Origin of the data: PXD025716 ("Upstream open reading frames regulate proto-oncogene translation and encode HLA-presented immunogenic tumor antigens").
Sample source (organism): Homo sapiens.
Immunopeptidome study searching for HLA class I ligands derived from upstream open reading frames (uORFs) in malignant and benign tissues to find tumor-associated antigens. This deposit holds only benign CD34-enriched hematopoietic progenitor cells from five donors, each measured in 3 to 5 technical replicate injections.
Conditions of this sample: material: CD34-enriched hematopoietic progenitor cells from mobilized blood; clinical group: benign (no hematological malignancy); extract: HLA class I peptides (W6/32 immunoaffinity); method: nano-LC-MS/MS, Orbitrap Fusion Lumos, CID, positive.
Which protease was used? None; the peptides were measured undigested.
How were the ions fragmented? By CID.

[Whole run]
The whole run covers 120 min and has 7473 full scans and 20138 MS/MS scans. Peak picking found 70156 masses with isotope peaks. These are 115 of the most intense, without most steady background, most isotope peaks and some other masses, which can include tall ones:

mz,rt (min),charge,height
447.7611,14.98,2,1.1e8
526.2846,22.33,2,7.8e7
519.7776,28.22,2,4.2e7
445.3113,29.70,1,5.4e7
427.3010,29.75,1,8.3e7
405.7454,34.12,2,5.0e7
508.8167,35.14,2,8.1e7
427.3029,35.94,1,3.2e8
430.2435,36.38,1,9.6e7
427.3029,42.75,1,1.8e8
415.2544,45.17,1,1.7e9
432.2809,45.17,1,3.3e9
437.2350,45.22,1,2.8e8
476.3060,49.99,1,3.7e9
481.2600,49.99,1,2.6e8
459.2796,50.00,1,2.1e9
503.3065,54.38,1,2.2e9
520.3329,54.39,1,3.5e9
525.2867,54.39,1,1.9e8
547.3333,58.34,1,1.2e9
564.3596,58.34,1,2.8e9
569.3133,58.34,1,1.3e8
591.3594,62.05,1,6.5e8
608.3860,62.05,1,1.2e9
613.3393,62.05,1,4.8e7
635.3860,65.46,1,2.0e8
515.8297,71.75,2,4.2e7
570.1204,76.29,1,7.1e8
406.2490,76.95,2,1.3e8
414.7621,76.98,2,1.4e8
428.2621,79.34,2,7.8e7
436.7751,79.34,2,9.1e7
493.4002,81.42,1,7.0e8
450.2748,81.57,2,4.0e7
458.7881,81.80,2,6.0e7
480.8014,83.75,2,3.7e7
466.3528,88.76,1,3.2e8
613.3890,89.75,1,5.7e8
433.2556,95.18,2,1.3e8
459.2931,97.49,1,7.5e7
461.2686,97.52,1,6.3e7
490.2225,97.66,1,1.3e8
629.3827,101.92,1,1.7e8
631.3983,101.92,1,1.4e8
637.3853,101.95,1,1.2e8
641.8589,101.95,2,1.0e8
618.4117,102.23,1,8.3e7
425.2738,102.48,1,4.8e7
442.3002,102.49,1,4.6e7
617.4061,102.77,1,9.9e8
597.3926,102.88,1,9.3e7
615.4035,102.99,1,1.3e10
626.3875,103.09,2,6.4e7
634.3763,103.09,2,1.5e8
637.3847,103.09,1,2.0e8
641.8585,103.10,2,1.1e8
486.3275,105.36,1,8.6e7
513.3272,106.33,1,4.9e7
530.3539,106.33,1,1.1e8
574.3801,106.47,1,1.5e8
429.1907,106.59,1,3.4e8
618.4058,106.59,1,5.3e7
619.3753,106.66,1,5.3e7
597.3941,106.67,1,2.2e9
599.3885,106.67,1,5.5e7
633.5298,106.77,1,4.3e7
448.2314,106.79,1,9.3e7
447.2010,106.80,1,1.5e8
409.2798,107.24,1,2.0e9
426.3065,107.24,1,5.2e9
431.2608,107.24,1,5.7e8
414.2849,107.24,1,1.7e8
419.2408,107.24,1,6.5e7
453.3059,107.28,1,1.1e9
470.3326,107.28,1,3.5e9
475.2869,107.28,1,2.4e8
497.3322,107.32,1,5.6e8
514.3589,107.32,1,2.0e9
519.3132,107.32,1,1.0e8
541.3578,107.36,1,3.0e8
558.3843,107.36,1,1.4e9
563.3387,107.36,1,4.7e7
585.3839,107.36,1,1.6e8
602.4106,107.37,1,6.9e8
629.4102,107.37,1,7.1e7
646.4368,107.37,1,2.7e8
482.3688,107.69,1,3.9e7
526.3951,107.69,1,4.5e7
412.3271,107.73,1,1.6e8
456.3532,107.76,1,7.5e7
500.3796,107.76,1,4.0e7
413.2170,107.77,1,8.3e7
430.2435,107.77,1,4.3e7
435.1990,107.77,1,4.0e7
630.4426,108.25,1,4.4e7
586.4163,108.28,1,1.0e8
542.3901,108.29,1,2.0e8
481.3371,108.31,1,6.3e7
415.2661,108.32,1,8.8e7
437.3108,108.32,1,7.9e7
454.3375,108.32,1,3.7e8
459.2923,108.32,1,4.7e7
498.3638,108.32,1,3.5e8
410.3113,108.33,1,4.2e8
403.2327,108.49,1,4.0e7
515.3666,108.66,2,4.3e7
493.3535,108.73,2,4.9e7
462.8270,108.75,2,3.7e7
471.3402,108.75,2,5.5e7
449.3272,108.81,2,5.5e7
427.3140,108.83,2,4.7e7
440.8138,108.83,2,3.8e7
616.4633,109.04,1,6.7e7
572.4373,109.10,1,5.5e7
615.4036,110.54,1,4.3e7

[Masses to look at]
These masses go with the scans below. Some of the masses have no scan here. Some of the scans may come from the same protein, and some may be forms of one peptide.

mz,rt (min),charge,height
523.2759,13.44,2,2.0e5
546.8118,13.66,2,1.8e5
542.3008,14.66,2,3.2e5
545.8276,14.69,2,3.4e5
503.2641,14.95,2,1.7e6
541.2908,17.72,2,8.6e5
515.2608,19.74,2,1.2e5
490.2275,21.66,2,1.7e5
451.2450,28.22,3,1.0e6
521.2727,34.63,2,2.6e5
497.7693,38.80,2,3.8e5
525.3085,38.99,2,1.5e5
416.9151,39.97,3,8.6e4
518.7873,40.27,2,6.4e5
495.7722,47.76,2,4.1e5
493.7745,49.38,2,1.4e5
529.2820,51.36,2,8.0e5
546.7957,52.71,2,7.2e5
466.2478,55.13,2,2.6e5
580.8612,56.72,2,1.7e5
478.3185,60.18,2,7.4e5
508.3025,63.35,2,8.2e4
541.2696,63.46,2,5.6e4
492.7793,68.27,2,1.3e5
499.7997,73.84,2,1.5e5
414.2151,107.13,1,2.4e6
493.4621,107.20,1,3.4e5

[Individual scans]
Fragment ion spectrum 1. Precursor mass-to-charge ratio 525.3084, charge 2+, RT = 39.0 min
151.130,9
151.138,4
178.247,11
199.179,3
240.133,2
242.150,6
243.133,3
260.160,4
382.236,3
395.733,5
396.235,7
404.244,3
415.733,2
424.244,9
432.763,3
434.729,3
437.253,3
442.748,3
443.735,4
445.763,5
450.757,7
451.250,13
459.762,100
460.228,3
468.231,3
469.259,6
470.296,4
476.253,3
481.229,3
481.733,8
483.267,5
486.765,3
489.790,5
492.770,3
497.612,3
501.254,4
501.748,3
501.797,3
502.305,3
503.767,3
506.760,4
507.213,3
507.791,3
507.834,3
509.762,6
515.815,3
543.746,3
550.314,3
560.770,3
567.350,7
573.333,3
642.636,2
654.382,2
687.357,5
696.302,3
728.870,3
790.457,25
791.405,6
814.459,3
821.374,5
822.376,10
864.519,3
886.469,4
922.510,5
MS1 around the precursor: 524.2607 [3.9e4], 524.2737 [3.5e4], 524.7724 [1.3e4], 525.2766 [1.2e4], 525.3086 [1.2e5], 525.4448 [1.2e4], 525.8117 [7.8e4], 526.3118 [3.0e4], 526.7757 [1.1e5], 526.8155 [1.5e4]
Peptide matches:
#1 APARSPPLQL | very strong, 99%
From: Zinc finger protein 646 (ZNF646, O15015)
Marked peaks: 240.133 = b(3), 242.150 = y(2)-H2O, 243.133 = y(2)-NH3, 260.160 = y(2), 395.733 = b(8)^2, 396.235 = b(4), 450.757 = b(9)-H2O^2, 451.250 = b(9)-NH3^2, 459.762 = b(9)^2, 470.296 = y(4), 483.267 = b(5), 489.790 = y(9)^2, 567.350 = y(5), 654.382 = y(6), 790.457 = b(8)

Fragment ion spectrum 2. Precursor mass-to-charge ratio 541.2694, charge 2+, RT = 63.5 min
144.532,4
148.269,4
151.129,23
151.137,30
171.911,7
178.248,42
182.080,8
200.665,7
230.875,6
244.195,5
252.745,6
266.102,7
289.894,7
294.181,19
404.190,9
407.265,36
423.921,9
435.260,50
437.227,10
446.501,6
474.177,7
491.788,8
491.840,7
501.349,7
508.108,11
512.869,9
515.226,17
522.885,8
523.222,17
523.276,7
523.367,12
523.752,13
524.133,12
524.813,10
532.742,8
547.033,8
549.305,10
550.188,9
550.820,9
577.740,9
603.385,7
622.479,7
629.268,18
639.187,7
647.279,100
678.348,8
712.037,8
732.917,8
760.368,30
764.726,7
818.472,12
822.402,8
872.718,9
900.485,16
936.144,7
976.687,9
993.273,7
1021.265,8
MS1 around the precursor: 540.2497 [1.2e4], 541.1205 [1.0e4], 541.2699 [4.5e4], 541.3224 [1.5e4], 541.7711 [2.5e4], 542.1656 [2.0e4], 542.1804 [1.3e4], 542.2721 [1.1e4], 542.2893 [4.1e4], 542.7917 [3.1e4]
Peptide matches:
#1 [Gln->pyro-Glu]-QPILNEHTF | very strong, 99%
From: Haptoglobin (HP, P00738) (or a close relative)
Marked peaks: 294.181 = a(3), 404.190 = y(3), 407.265 = a(4), 435.260 = b(4), 437.227 = y(7)^2, 515.226 = y(4)-H2O, 549.305 = b(5), 629.268 = y(5)-H2O, 647.279 = y(5), 678.348 = b(6), 760.368 = y(6)

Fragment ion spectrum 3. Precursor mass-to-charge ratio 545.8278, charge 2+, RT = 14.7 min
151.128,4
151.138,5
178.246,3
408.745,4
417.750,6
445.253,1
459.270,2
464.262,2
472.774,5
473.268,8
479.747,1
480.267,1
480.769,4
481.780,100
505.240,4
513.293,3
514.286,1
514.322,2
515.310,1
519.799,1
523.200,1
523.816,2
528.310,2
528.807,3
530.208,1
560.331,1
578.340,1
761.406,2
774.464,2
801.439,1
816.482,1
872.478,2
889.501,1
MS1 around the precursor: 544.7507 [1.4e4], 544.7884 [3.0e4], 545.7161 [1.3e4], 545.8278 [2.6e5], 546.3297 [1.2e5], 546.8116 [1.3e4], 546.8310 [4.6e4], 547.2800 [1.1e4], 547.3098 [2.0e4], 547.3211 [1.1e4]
Peptide matches:
#1 ALATRFRQK | strong, 90%
From: Tumor necrosis factor alpha-induced protein 8-like protein 2 (TNFAIP8L2, Q6P589)
Marked peaks: 408.745 = b(7)^2, 445.253 = y(7)-NH3^2, 464.262 = b(8)-NH3^2, 472.774 = b(8)^2, 560.331 = y(4)-H2O, 578.340 = y(4), 816.482 = b(7), 889.501 = y(7)-NH3

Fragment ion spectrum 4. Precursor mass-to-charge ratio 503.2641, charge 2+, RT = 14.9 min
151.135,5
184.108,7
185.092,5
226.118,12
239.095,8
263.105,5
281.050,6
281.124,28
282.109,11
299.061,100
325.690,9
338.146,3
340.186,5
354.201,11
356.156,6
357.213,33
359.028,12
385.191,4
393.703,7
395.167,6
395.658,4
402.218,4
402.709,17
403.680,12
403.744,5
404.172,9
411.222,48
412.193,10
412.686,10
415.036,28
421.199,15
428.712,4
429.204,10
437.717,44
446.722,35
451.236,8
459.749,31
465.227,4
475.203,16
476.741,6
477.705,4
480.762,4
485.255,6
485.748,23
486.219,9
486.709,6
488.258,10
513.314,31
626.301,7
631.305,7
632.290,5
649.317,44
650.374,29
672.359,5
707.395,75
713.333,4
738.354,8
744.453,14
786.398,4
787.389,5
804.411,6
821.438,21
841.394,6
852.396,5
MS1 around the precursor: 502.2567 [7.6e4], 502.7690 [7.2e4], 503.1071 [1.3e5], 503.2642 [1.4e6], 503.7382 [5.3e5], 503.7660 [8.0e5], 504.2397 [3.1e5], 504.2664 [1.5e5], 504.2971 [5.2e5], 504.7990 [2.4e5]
Peptide matches:
#1 SPNGHRPQL | very strong, 99%
From: WASH complex subunit 2A (WASHC2A, Q641Q2) (or a close relative)
Marked peaks: 185.092 = b(2), 226.118 = internal PQ, 281.124 = b(3)-H2O, 282.109 = b(3)-NH3, 325.690 = y(5)^2, 338.146 = b(4)-H2O, 340.186 = y(3)-NH3, 354.201 = y(6)^2, 356.156 = b(4), 357.213 = y(3), 402.709 = y(7)-NH3^2, 411.222 = y(7)^2, 428.712 = b(8)-H2O^2, 429.204 = b(8)-NH3^2, 437.717 = b(8)^2, 451.236 = y(8)-NH3^2, 459.749 = y(8)^2, 475.203 = b(5)-H2O, 513.314 = y(4), 631.305 = b(6)-H2O, 632.290 = b(6)-NH3, 649.317 = b(6), 650.374 = y(5), 707.395 = y(6), 804.411 = y(7)-NH3, 821.438 = y(7)

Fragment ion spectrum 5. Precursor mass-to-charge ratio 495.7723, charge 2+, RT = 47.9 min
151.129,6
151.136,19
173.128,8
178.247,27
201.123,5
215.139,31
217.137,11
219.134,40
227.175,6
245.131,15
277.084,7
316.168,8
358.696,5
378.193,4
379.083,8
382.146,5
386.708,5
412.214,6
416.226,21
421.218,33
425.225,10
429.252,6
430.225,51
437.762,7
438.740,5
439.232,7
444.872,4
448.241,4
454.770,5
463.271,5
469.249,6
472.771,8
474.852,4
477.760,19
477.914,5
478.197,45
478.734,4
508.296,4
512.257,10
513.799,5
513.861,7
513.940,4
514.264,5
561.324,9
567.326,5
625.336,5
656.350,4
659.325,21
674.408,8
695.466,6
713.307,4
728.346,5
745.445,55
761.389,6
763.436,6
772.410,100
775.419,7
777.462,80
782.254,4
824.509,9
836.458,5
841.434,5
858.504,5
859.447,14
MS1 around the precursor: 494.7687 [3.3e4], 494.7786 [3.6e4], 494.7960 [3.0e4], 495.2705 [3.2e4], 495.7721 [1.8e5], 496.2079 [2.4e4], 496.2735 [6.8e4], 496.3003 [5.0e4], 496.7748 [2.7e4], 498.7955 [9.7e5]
Peptide matches:
#1 GPNRSFLSL | very strong, 99%
From: Neurogenic locus notch homolog protein 2 (NOTCH2, Q04721)
Marked peaks: 201.123 = y(2)-H2O, 219.134 = y(2), 378.193 = b(7)-NH3^2, 386.708 = b(7)^2, 421.218 = b(8)-H2O^2, 425.225 = b(4), 430.225 = b(8)^2, 512.257 = b(5), 659.325 = b(6), 772.410 = b(7), 836.458 = y(7), 841.434 = b(8)-H2O, 859.447 = b(8)

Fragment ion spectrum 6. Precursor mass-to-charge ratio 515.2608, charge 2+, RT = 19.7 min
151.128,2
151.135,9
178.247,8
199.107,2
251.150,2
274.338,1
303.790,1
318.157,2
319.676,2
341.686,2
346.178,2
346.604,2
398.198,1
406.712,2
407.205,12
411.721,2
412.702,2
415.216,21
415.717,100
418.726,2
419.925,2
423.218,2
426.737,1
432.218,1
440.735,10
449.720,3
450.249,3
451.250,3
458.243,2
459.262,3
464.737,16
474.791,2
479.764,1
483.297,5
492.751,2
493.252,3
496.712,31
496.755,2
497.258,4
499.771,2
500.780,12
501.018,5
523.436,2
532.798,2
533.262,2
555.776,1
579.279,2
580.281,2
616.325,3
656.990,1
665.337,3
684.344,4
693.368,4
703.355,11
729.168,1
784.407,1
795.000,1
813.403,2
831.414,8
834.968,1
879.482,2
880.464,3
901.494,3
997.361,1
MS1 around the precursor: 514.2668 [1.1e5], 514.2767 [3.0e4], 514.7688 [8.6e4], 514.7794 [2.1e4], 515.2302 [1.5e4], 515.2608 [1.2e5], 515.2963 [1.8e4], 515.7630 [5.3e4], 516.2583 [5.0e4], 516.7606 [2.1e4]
Peptide matches:
#1 TPQSNRPVM | very strong, 99%
From: DNA-directed RNA polymerase II subunit RPB1 (POLR2A, P24928)
Marked peaks: 199.107 = b(2), 346.178 = y(3), 407.205 = y(7)-H2O^2, 432.218 = b(8)-NH3^2, 440.735 = b(8)^2, 464.737 = y(8)^2, 616.325 = y(5), 684.344 = b(6), 703.355 = y(6), 813.403 = y(7)-H2O, 831.414 = y(7), 880.464 = b(8)

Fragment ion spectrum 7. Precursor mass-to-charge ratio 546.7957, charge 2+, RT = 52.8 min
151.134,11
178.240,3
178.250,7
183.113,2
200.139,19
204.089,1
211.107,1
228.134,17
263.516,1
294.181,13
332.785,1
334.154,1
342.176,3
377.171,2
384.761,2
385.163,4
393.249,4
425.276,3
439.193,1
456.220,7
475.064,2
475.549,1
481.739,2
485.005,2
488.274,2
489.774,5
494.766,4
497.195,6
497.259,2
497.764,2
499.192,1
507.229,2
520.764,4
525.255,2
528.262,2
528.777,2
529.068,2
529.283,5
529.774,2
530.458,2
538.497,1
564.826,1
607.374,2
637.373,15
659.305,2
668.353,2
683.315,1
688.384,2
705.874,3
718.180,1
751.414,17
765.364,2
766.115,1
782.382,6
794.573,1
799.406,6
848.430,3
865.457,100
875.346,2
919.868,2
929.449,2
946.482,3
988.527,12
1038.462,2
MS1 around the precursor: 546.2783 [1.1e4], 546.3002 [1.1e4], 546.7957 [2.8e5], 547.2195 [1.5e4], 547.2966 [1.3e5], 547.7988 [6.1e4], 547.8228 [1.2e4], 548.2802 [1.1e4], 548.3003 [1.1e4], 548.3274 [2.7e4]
Peptide matches:
#1 NINNPFVFK | very strong, 99%
From: Cleavage and polyadenylation specificity factor subunit 3 (CPSF3, Q9UKF6)
Marked peaks: 200.139 = a(2), 211.107 = b(2)-NH3, 228.134 = b(2), 294.181 = y(2), 342.176 = b(3), 393.249 = y(3), 439.193 = b(4)-NH3, 456.220 = b(4), 489.774 = y(8)^2, 637.373 = y(5), 683.315 = b(6)-NH3, 751.414 = y(6), 782.382 = b(7)-NH3, 799.406 = b(7), 848.430 = y(7)-NH3, 865.457 = y(7), 929.449 = b(8)-NH3, 946.482 = b(8)

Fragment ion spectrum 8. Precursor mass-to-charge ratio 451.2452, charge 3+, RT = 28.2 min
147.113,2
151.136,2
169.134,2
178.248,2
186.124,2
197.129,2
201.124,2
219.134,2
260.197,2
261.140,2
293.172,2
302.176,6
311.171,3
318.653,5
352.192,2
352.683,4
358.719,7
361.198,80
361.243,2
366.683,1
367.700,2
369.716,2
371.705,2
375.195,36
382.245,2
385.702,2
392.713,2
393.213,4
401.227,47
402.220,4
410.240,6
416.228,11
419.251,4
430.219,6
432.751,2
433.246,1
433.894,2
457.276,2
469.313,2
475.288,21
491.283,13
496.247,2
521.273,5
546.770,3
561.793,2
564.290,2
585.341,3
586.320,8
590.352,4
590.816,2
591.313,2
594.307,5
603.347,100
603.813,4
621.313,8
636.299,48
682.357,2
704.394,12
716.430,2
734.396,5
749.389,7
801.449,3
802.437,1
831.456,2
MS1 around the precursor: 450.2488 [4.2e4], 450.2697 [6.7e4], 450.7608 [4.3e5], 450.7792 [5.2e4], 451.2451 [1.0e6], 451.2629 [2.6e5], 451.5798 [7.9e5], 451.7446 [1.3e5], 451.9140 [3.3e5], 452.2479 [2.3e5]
Peptide matches:
#1 KTYQDIQNTIK | very strong, 99%
From: DNA-directed RNA polymerase II subunit RPB1 (POLR2A, P24928)
Marked peaks: 147.113 = y(1), 260.197 = y(2), 261.140 = b(4)^2, 293.172 = y(5)-H2O^2, 302.176 = y(5)^2, 318.653 = b(5)^2, 358.719 = y(6)^2, 361.243 = y(3), 366.683 = b(6)-NH3^2, 375.195 = b(6)^2, 393.213 = b(3), 416.228 = y(7)^2, 430.219 = b(7)-H2O^2, 457.276 = y(4)-H2O, 475.288 = y(4), 496.247 = b(8)^2, 521.273 = b(4), 546.770 = b(9)^2, 561.793 = y(9)^2, 585.341 = y(5)-H2O, 586.320 = y(5)-NH3, 594.307 = b(10)-H2O^2, 603.347 = y(5), 636.299 = b(5), 716.430 = y(6), 749.389 = b(6), 831.456 = y(7)
Probable co-eluting peptide: VPNVGKSSL (2+, m/z 450.76): 197.129 = b(2), 219.134 = y(2), 311.171 = b(3), 410.240 = b(4), 491.283 = y(5), 590.352 = y(6), 704.394 = y(7), 801.449 = y(8)

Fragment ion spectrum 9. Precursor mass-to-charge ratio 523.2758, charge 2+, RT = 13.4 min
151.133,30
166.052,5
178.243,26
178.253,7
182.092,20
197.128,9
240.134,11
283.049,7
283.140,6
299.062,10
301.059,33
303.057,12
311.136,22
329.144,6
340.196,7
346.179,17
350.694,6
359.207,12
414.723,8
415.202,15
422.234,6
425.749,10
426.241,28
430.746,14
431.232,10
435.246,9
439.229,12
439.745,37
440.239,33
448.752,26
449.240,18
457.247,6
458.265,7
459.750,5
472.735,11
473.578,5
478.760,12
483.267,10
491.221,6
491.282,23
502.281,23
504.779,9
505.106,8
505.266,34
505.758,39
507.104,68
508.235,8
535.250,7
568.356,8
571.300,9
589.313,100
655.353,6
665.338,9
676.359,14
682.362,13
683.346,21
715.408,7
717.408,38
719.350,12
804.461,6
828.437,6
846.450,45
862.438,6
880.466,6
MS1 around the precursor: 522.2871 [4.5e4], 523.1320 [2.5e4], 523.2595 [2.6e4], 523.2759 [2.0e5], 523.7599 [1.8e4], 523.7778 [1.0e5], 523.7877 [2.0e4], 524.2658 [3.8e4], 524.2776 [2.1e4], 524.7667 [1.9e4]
Peptide matches:
#1 QAEKSRPVM | very strong, 99%
From: Nitric oxide synthase-interacting protein (NOSIP, Q9Y314)
Marked peaks: 182.092 = b(2)-H2O, 197.128 = internal PV, 311.136 = b(3)-H2O, 329.144 = b(3), 346.179 = y(3), 350.694 = b(6)^2, 359.207 = y(6)^2, 414.723 = y(7)-H2O^2, 439.229 = b(4)-H2O, 439.745 = b(8)-H2O^2, 440.239 = b(8)-NH3^2, 448.752 = b(8)^2, 502.281 = y(4), 571.300 = y(5)-H2O, 589.313 = y(5), 682.362 = b(6)-H2O, 683.346 = b(6)-NH3, 717.408 = y(6), 828.437 = y(7)-H2O, 846.450 = y(7)

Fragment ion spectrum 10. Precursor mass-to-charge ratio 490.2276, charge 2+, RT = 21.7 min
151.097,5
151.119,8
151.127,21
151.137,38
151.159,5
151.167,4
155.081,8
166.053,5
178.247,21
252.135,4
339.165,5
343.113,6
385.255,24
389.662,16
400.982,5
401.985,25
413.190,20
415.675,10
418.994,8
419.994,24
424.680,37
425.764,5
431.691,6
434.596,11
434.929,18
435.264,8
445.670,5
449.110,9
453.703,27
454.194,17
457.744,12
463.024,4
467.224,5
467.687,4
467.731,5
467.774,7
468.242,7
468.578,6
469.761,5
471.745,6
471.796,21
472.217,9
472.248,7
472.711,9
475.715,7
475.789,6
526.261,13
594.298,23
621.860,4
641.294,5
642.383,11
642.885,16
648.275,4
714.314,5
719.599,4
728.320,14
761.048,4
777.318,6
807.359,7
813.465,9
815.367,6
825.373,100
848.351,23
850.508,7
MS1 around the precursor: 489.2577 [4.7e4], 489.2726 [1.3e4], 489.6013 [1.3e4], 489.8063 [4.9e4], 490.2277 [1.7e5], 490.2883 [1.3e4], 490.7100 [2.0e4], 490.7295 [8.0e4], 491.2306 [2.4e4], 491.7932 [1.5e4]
Peptide matches:
#1 GPPSDGHEAL | very strong, 99%
From: TRIO and F-actin-binding protein (TRIOBP, Q9H2D6)
Marked peaks: 155.081 = b(2), 252.135 = b(3), 339.165 = b(4), 413.190 = y(8)^2, 415.675 = b(9)-H2O^2, 424.680 = b(9)^2, 454.194 = b(5), 526.261 = y(5), 641.294 = y(6), 648.275 = b(7), 728.320 = y(7), 777.318 = b(8), 807.359 = y(8)-H2O, 825.373 = y(8), 848.351 = b(9)

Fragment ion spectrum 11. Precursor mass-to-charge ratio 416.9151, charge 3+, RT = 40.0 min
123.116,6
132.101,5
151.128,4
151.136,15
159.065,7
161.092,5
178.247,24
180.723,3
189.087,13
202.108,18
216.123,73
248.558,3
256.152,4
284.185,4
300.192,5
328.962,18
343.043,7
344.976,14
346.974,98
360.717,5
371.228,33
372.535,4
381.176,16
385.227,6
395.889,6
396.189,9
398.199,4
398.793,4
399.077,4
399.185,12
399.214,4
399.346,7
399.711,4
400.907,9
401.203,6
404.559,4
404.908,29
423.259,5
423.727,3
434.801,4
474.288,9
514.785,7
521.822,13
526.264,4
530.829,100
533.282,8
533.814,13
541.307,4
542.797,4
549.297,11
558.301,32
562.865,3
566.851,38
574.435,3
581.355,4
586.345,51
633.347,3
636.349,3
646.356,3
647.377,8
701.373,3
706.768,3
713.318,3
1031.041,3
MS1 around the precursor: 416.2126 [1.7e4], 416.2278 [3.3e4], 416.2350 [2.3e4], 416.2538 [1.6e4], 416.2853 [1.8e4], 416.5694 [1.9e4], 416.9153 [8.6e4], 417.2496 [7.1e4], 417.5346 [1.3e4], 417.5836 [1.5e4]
Peptide matches: unknown

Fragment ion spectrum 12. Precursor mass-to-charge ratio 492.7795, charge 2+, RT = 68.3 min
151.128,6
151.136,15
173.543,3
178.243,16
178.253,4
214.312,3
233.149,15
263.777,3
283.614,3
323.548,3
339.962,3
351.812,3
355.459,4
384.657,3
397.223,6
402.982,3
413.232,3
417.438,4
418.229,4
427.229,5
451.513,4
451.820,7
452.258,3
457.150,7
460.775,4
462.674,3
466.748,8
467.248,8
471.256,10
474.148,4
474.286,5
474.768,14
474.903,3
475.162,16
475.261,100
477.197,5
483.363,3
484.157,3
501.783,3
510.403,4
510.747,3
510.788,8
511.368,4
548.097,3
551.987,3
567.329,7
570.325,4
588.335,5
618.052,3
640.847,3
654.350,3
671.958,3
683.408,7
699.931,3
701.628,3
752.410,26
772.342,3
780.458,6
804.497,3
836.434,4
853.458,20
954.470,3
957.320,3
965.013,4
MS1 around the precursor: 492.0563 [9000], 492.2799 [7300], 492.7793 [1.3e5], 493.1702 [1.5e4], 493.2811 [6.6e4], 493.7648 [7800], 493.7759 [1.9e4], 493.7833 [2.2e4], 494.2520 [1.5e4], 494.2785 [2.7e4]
Peptide matches:
#1 WPIVAGQTL | very strong, 99%
From: Histone-lysine N-methyltransferase, H3 lysine-36 specific (NSD1, Q96L73)
Marked peaks: 233.149 = y(2), 397.223 = b(3), 418.229 = y(4), 471.256 = y(5)-H2O, 567.329 = b(5), 570.325 = y(6)-H2O, 588.335 = y(6), 683.408 = y(7)-H2O, 752.410 = b(7), 780.458 = y(8)-H2O, 836.434 = b(8)-NH3, 853.458 = b(8)

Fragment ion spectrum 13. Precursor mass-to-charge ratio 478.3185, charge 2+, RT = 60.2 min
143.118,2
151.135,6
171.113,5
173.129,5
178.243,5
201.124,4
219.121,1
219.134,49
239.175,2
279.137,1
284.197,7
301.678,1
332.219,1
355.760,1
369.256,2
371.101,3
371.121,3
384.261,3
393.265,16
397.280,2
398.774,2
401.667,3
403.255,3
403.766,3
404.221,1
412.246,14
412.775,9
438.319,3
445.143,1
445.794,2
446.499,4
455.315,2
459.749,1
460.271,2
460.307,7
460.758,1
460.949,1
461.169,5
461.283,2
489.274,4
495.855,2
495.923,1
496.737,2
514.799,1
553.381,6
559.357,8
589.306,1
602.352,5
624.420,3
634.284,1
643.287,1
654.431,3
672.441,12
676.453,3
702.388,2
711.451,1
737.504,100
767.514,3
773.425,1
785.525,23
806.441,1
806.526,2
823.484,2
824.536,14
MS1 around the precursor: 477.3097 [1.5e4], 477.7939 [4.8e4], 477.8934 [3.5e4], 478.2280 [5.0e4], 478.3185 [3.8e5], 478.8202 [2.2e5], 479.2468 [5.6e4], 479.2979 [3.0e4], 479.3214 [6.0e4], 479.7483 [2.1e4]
Peptide matches:
#1 AVILRALSL | very strong, 99%
From: HLA class II histocompatibility antigen, DP alpha 1 chain (HLA-DPA1, P20036)
Marked peaks: 143.118 = a(2), 171.113 = b(2), 201.124 = y(2)-H2O, 219.134 = y(2), 284.197 = b(3), 332.219 = y(3), 369.256 = b(7)^2, 384.261 = y(7)-H2O^2, 393.265 = y(7)^2, 397.280 = b(4), 403.255 = y(4), 403.766 = b(8)-H2O^2, 412.775 = b(8)^2, 553.381 = b(5), 559.357 = y(5), 624.420 = b(6), 654.431 = y(6)-H2O, 672.441 = y(6), 737.504 = b(7), 767.514 = y(7)-H2O, 785.525 = y(7), 806.526 = b(8)-H2O, 824.536 = b(8)

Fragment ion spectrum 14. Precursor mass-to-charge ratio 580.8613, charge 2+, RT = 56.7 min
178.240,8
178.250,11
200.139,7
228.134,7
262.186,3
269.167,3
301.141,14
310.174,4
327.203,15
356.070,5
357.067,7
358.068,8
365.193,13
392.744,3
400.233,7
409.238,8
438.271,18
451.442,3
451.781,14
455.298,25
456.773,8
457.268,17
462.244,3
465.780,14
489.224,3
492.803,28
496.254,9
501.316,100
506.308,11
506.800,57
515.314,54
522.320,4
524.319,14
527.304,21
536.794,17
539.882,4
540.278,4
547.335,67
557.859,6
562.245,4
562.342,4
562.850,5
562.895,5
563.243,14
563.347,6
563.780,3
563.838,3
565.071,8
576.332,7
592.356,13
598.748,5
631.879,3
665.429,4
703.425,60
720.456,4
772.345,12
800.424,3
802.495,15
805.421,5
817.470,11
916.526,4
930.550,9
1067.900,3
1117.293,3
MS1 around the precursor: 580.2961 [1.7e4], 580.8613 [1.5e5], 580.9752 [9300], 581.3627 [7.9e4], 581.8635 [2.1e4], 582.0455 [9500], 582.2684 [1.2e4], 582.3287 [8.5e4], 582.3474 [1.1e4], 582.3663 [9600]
Peptide matches:
#1 [Gln->pyro-Glu]-QPRPLKNLVL | very strong, 99%
From: Splicing factor 3B subunit 3 (SF3B3, Q15393)
Marked peaks: 327.203 = internal NLV, 365.193 = b(3), 400.233 = b(7)-H2O^2, 409.238 = b(7)^2, 455.298 = internal KNLV, 456.773 = b(8)-H2O^2, 457.268 = b(8)-NH3^2, 462.244 = b(4), 465.780 = b(8)^2, 506.308 = b(9)-H2O^2, 506.800 = b(9)-NH3^2, 515.314 = b(9)^2, 703.425 = b(6), 817.470 = b(7), 930.550 = b(8)

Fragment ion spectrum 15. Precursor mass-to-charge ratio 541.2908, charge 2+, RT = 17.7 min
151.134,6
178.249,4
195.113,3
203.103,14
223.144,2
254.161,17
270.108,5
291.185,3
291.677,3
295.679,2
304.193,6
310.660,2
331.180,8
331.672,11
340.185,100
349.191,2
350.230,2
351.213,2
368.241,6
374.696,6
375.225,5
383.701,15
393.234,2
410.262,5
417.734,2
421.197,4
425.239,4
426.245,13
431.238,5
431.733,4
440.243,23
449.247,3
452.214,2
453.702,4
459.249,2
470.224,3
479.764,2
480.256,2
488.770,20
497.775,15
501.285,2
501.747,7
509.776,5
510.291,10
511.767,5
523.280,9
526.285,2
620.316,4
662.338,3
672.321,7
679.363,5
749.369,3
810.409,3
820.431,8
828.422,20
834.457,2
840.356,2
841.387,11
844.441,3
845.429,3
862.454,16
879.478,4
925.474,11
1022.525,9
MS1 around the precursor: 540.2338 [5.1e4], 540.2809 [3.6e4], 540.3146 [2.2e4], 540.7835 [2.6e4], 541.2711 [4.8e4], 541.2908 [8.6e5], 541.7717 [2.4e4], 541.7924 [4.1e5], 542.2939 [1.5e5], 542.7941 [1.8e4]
Peptide matches:
#1 RPRPGDSLPS | very strong, 99%
From: Disintegrin and metalloproteinase domain-containing protein 8 (ADAM8, P78325)
Marked peaks: 203.103 = y(2), 254.161 = b(2), 270.108 = internal PGD, 331.180 = b(6)-H2O^2, 331.672 = b(6)-NH3^2, 340.185 = b(6)^2, 351.213 = internal PRP, 374.696 = b(7)-H2O^2, 383.701 = b(7)^2, 393.234 = b(3)-NH3, 410.262 = b(3), 431.238 = b(8)-H2O^2, 431.733 = b(8)-NH3^2, 440.243 = b(8)^2, 470.224 = internal PGDSL, 479.764 = b(9)-H2O^2, 480.256 = b(9)-NH3^2, 488.770 = b(9)^2, 662.338 = b(6)-NH3, 672.321 = y(7), 679.363 = b(6), 749.369 = b(7)-NH3, 810.409 = y(8)-H2O, 828.422 = y(8), 862.454 = b(8)-NH3, 879.478 = b(8), 925.474 = y(9)

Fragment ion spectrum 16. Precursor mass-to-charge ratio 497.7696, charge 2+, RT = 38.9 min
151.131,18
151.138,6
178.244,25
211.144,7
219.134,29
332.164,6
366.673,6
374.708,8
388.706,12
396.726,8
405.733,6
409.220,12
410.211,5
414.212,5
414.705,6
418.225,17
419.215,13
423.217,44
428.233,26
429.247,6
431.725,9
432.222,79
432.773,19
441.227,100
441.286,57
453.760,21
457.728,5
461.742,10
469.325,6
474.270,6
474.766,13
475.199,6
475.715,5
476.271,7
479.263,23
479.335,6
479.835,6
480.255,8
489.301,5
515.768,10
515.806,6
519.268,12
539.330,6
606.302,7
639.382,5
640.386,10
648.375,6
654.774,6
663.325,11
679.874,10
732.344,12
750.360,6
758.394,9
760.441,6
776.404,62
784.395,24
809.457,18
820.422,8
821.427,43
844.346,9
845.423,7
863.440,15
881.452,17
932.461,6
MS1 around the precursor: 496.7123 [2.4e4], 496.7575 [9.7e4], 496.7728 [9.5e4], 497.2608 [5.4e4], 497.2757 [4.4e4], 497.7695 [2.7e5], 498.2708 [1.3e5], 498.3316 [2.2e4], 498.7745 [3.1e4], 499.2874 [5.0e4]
Peptide matches:
#1 LPNGHSGLSL | very strong, 99%
From: ATPase family AAA domain-containing protein 2B (ATAD2B, Q9ULI0)
Marked peaks: 211.144 = b(2), 219.134 = y(2), 332.164 = b(7)^2, 388.706 = b(8)^2, 423.217 = b(9)-H2O^2, 432.222 = b(9)^2, 441.227 = y(9)^2, 476.271 = y(5), 519.268 = b(5), 606.302 = b(6), 663.325 = b(7), 758.394 = b(8)-H2O, 776.404 = b(8), 784.395 = y(8), 845.423 = b(9)-H2O, 863.440 = b(9), 881.452 = y(9)

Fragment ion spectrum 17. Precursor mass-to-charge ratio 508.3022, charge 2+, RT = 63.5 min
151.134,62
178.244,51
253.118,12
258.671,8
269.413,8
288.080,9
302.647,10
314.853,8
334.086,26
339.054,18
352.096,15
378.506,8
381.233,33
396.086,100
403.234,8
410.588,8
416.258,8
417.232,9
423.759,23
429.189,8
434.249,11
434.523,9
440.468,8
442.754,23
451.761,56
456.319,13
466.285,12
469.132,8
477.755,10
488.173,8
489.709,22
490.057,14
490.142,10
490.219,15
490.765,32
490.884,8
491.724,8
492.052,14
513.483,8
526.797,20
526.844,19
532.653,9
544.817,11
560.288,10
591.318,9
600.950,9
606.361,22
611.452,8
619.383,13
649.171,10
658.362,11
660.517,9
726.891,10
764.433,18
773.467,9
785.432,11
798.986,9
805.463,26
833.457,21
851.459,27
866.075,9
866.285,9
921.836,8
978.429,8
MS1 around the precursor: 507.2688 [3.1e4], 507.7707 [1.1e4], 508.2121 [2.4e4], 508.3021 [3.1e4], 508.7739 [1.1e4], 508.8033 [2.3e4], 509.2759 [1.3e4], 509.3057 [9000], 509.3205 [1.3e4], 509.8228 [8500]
Peptide matches:
#1 LPWYPKVL | very strong, 99%
From: THO complex subunit 2 (THOC2, Q8NI27)
Marked peaks: 403.234 = y(6)^2, 442.754 = b(7)^2, 451.761 = y(7)^2, 456.319 = y(4), 560.288 = b(4), 619.383 = y(5), 785.432 = b(6), 805.463 = y(6)

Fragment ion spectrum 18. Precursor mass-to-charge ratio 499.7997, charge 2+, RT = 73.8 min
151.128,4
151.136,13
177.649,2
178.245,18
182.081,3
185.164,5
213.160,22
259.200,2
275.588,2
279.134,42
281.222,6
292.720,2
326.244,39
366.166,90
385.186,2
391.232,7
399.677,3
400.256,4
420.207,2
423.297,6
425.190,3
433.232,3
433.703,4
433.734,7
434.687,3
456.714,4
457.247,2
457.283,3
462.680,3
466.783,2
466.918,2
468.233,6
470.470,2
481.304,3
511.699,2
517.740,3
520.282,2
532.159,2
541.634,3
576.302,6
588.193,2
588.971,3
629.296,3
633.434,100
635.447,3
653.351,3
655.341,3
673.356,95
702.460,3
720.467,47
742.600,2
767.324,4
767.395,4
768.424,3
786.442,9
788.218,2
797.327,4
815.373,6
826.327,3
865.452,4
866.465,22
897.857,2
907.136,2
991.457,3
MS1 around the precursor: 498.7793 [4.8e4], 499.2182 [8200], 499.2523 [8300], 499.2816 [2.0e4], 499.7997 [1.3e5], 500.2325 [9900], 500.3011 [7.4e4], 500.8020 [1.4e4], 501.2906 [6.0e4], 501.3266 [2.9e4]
Peptide matches:
#1 VILPPLSPY | very strong, 99%
From: NADH dehydrogenase [ubiquinone] 1 alpha subcomplex subunit 3 (NDUFA3, O95167)
Marked peaks: 182.081 = y(1), 185.164 = a(2), 213.160 = b(2), 279.134 = y(2), 326.244 = b(3), 366.166 = y(3), 423.297 = b(4), 576.302 = y(5), 633.434 = b(6), 655.341 = y(6)-H2O, 673.356 = y(6), 702.460 = b(7)-H2O, 720.467 = b(7), 768.424 = y(7)-H2O, 786.442 = y(7)

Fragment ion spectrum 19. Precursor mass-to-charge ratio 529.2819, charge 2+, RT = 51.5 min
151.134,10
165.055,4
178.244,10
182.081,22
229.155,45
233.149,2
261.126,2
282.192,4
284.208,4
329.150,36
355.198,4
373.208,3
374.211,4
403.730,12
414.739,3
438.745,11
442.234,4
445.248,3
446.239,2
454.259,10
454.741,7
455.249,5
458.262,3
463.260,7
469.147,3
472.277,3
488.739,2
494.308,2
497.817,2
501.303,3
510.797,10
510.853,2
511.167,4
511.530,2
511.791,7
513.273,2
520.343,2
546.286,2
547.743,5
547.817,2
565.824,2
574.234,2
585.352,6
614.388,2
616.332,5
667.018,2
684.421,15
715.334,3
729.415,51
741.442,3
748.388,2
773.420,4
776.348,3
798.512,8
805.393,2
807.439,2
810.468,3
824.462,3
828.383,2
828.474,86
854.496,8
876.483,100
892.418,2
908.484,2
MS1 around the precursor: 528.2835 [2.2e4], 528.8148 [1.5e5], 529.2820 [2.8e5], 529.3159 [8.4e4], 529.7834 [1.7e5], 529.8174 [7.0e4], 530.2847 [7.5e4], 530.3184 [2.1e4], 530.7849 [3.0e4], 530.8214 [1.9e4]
Peptide matches:
#1 KTLDSALFY | very strong, 99%
From: Ubiquitin carboxyl-terminal hydrolase 24 (USP24, Q9UPU5)
Marked peaks: 182.081 = y(1), 329.150 = y(2), 438.745 = b(8)^2, 442.234 = y(3), 458.262 = b(4), 513.273 = y(4), 616.332 = b(6), 715.334 = y(6), 729.415 = b(7), 876.483 = b(8)

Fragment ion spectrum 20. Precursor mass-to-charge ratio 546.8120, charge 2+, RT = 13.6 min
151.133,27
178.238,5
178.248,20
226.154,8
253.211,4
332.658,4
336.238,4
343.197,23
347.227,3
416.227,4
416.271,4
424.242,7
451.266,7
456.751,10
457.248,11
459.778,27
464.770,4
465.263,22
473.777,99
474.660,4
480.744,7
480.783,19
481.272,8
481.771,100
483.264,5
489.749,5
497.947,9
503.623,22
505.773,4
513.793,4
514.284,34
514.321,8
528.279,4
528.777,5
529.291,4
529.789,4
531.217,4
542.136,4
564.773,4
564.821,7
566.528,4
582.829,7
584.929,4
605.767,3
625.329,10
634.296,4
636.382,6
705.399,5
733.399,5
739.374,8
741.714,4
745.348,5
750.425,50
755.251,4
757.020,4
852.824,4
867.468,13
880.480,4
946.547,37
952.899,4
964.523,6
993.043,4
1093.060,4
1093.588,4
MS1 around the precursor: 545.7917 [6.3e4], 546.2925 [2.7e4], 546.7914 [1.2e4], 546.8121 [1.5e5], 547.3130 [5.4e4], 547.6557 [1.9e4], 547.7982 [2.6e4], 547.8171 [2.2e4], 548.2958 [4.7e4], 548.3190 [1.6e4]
Peptide matches:
#1 KPKNPANPVQ | very strong, 99%
From: Haptoglobin (HP, P00738) (or a close relative)
Marked peaks: 226.154 = b(2), 336.238 = b(3)-H2O, 343.197 = y(3), 424.242 = b(8)^2, 451.266 = b(4)-NH3, 464.770 = b(9)-H2O^2, 465.263 = b(9)-NH3^2, 473.777 = b(9)^2, 528.279 = y(5), 625.329 = y(6), 636.382 = b(6), 733.399 = b(7)-NH3, 739.374 = y(7), 750.425 = b(7), 867.468 = y(8), 946.547 = b(9), 964.523 = y(9)

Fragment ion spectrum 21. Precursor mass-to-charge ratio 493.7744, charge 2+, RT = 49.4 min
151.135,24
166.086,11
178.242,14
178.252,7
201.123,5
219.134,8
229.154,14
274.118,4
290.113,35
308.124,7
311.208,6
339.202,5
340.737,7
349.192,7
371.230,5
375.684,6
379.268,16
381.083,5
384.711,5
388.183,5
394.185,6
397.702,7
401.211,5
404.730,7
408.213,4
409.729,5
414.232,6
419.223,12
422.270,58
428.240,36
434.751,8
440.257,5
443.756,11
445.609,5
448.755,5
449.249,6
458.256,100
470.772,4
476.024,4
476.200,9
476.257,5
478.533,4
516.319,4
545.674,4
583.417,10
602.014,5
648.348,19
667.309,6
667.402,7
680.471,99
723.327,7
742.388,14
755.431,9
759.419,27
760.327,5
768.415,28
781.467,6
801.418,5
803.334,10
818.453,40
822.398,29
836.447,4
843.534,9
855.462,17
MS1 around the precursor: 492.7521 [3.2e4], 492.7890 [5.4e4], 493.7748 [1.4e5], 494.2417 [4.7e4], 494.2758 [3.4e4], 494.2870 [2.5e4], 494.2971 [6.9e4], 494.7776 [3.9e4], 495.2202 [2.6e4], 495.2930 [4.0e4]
Peptide matches:
#1 APGIRSWSL | very strong, 99%
From: Cytochrome b-245 chaperone 1 (CYBC1, Q9BQA9)
Marked peaks: 201.123 = y(2)-H2O, 219.134 = y(2), 311.208 = a(4), 339.202 = b(4), 384.711 = b(7)^2, 409.729 = y(7)^2, 419.223 = b(8)-H2O^2, 449.249 = y(8)-H2O^2, 458.256 = y(8)^2, 648.348 = y(5), 768.415 = b(7), 818.453 = y(7)

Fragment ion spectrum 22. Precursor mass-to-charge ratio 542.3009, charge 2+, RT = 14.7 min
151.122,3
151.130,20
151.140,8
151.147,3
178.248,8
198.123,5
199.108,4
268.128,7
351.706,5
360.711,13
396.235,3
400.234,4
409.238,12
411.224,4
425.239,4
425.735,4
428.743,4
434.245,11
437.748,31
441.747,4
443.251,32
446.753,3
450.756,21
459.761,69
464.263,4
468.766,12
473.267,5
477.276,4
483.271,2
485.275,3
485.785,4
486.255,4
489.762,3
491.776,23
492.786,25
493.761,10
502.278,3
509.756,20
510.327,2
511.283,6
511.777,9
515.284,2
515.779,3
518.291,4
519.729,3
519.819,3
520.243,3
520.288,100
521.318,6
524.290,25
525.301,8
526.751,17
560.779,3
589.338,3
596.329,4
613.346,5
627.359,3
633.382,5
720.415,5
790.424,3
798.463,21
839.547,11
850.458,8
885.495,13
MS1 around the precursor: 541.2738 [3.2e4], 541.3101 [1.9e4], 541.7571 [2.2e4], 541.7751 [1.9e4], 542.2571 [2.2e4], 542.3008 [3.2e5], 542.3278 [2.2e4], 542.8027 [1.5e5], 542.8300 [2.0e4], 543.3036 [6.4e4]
Peptide matches:
#1 TPSGKRYKF | very strong, 99%
From: Lymphocyte-specific protein 1 (LSP1, P33241)
Marked peaks: 199.108 = b(2), 268.128 = b(3)-H2O, 434.245 = y(7)-H2O^2, 443.251 = y(7)^2, 450.756 = b(8)-H2O^2, 459.761 = b(8)^2, 491.776 = y(8)^2, 613.346 = y(4), 627.359 = b(6), 790.424 = b(7), 798.463 = y(6), 885.495 = y(7)

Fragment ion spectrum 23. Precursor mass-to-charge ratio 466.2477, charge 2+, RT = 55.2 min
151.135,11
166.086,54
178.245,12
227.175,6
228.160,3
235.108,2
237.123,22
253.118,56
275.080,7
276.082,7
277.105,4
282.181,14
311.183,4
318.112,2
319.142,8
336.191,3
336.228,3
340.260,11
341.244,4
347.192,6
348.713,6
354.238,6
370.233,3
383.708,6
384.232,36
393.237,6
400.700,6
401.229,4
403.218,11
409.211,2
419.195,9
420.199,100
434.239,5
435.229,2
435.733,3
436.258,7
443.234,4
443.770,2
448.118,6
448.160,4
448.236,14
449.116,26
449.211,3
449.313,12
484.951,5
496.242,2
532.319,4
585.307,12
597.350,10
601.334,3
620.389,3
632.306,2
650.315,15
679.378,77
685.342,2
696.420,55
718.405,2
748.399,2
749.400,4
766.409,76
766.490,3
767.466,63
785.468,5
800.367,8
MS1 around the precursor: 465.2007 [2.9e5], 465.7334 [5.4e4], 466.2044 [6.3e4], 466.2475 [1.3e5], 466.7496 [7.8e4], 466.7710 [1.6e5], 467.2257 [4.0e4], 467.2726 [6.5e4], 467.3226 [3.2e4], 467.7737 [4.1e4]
Peptide matches:
#1 IPAPGSGVSF | very strong, 99%
From: Serine/threonine-protein kinase D2 (PRKD2, Q9BZL6)
Marked peaks: 166.086 = y(1), 235.108 = y(2)-H2O, 253.118 = y(2), 282.181 = b(3), 409.211 = y(4), 436.258 = b(5), 496.242 = y(5), 632.306 = y(7)-H2O, 650.315 = y(7), 679.378 = b(8), 748.399 = b(9)-H2O, 766.409 = b(9)

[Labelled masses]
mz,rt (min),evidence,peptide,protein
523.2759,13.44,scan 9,QAEKSRPVM,NOSIP
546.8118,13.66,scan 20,KPKNPANPVQ,HP (or a close relative)
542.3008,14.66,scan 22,TPSGKRYKF,LSP1
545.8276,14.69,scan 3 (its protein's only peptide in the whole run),ALATRFRQK,TNFAIP8L2 (rests on one peptide)
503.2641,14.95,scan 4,SPNGHRPQL,WASHC2A (or a close relative)
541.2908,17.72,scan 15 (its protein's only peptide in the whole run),RPRPGDSLPS,ADAM8 (rests on one peptide)
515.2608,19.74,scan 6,TPQSNRPVM,POLR2A
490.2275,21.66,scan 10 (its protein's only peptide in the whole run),GPPSDGHEAL,TRIOBP (rests on one peptide)
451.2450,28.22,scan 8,KTYQDIQNTIK,POLR2A
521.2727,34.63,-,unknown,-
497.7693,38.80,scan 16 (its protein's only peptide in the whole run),LPNGHSGLSL,ATAD2B (rests on one peptide)
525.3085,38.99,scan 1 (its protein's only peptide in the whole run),APARSPPLQL,ZNF646 (rests on one peptide)
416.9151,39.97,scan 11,unknown,-
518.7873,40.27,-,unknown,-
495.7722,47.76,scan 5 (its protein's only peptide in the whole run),GPNRSFLSL,NOTCH2 (rests on one peptide)
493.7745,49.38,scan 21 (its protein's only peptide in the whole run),APGIRSWSL,CYBC1 (rests on one peptide)
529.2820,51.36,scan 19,KTLDSALFY,USP24
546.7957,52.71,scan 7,NINNPFVFK,CPSF3
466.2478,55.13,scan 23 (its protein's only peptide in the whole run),IPAPGSGVSF,PRKD2 (rests on one peptide)
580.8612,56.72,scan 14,[Gln->pyro-Glu]-QPRPLKNLVL,SF3B3
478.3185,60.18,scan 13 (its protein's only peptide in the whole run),AVILRALSL,HLA-DPA1 (rests on one peptide)
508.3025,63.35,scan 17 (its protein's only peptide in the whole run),LPWYPKVL,THOC2 (rests on one peptide)
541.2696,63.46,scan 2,[Gln->pyro-Glu]-QPILNEHTF,HP (or a close relative)
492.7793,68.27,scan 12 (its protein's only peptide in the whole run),WPIVAGQTL,NSD1 (rests on one peptide)
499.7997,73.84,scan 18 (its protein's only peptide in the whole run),VILPPLSPY,NDUFA3 (rests on one peptide)
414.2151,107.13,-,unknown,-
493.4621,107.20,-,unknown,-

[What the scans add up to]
- Scans 2 and 20: 2 peptides of Haptoglobin (HP, P00738). These scans cover residues 151-160 and 331-339 of its 406 residues. Each could also come from a close relative.
- Scans 6 and 8: 2 peptides of DNA-directed RNA polymerase II subunit RPB1 (POLR2A, P24928). These scans cover residues 527-535 and 697-707 of its 1970 residues.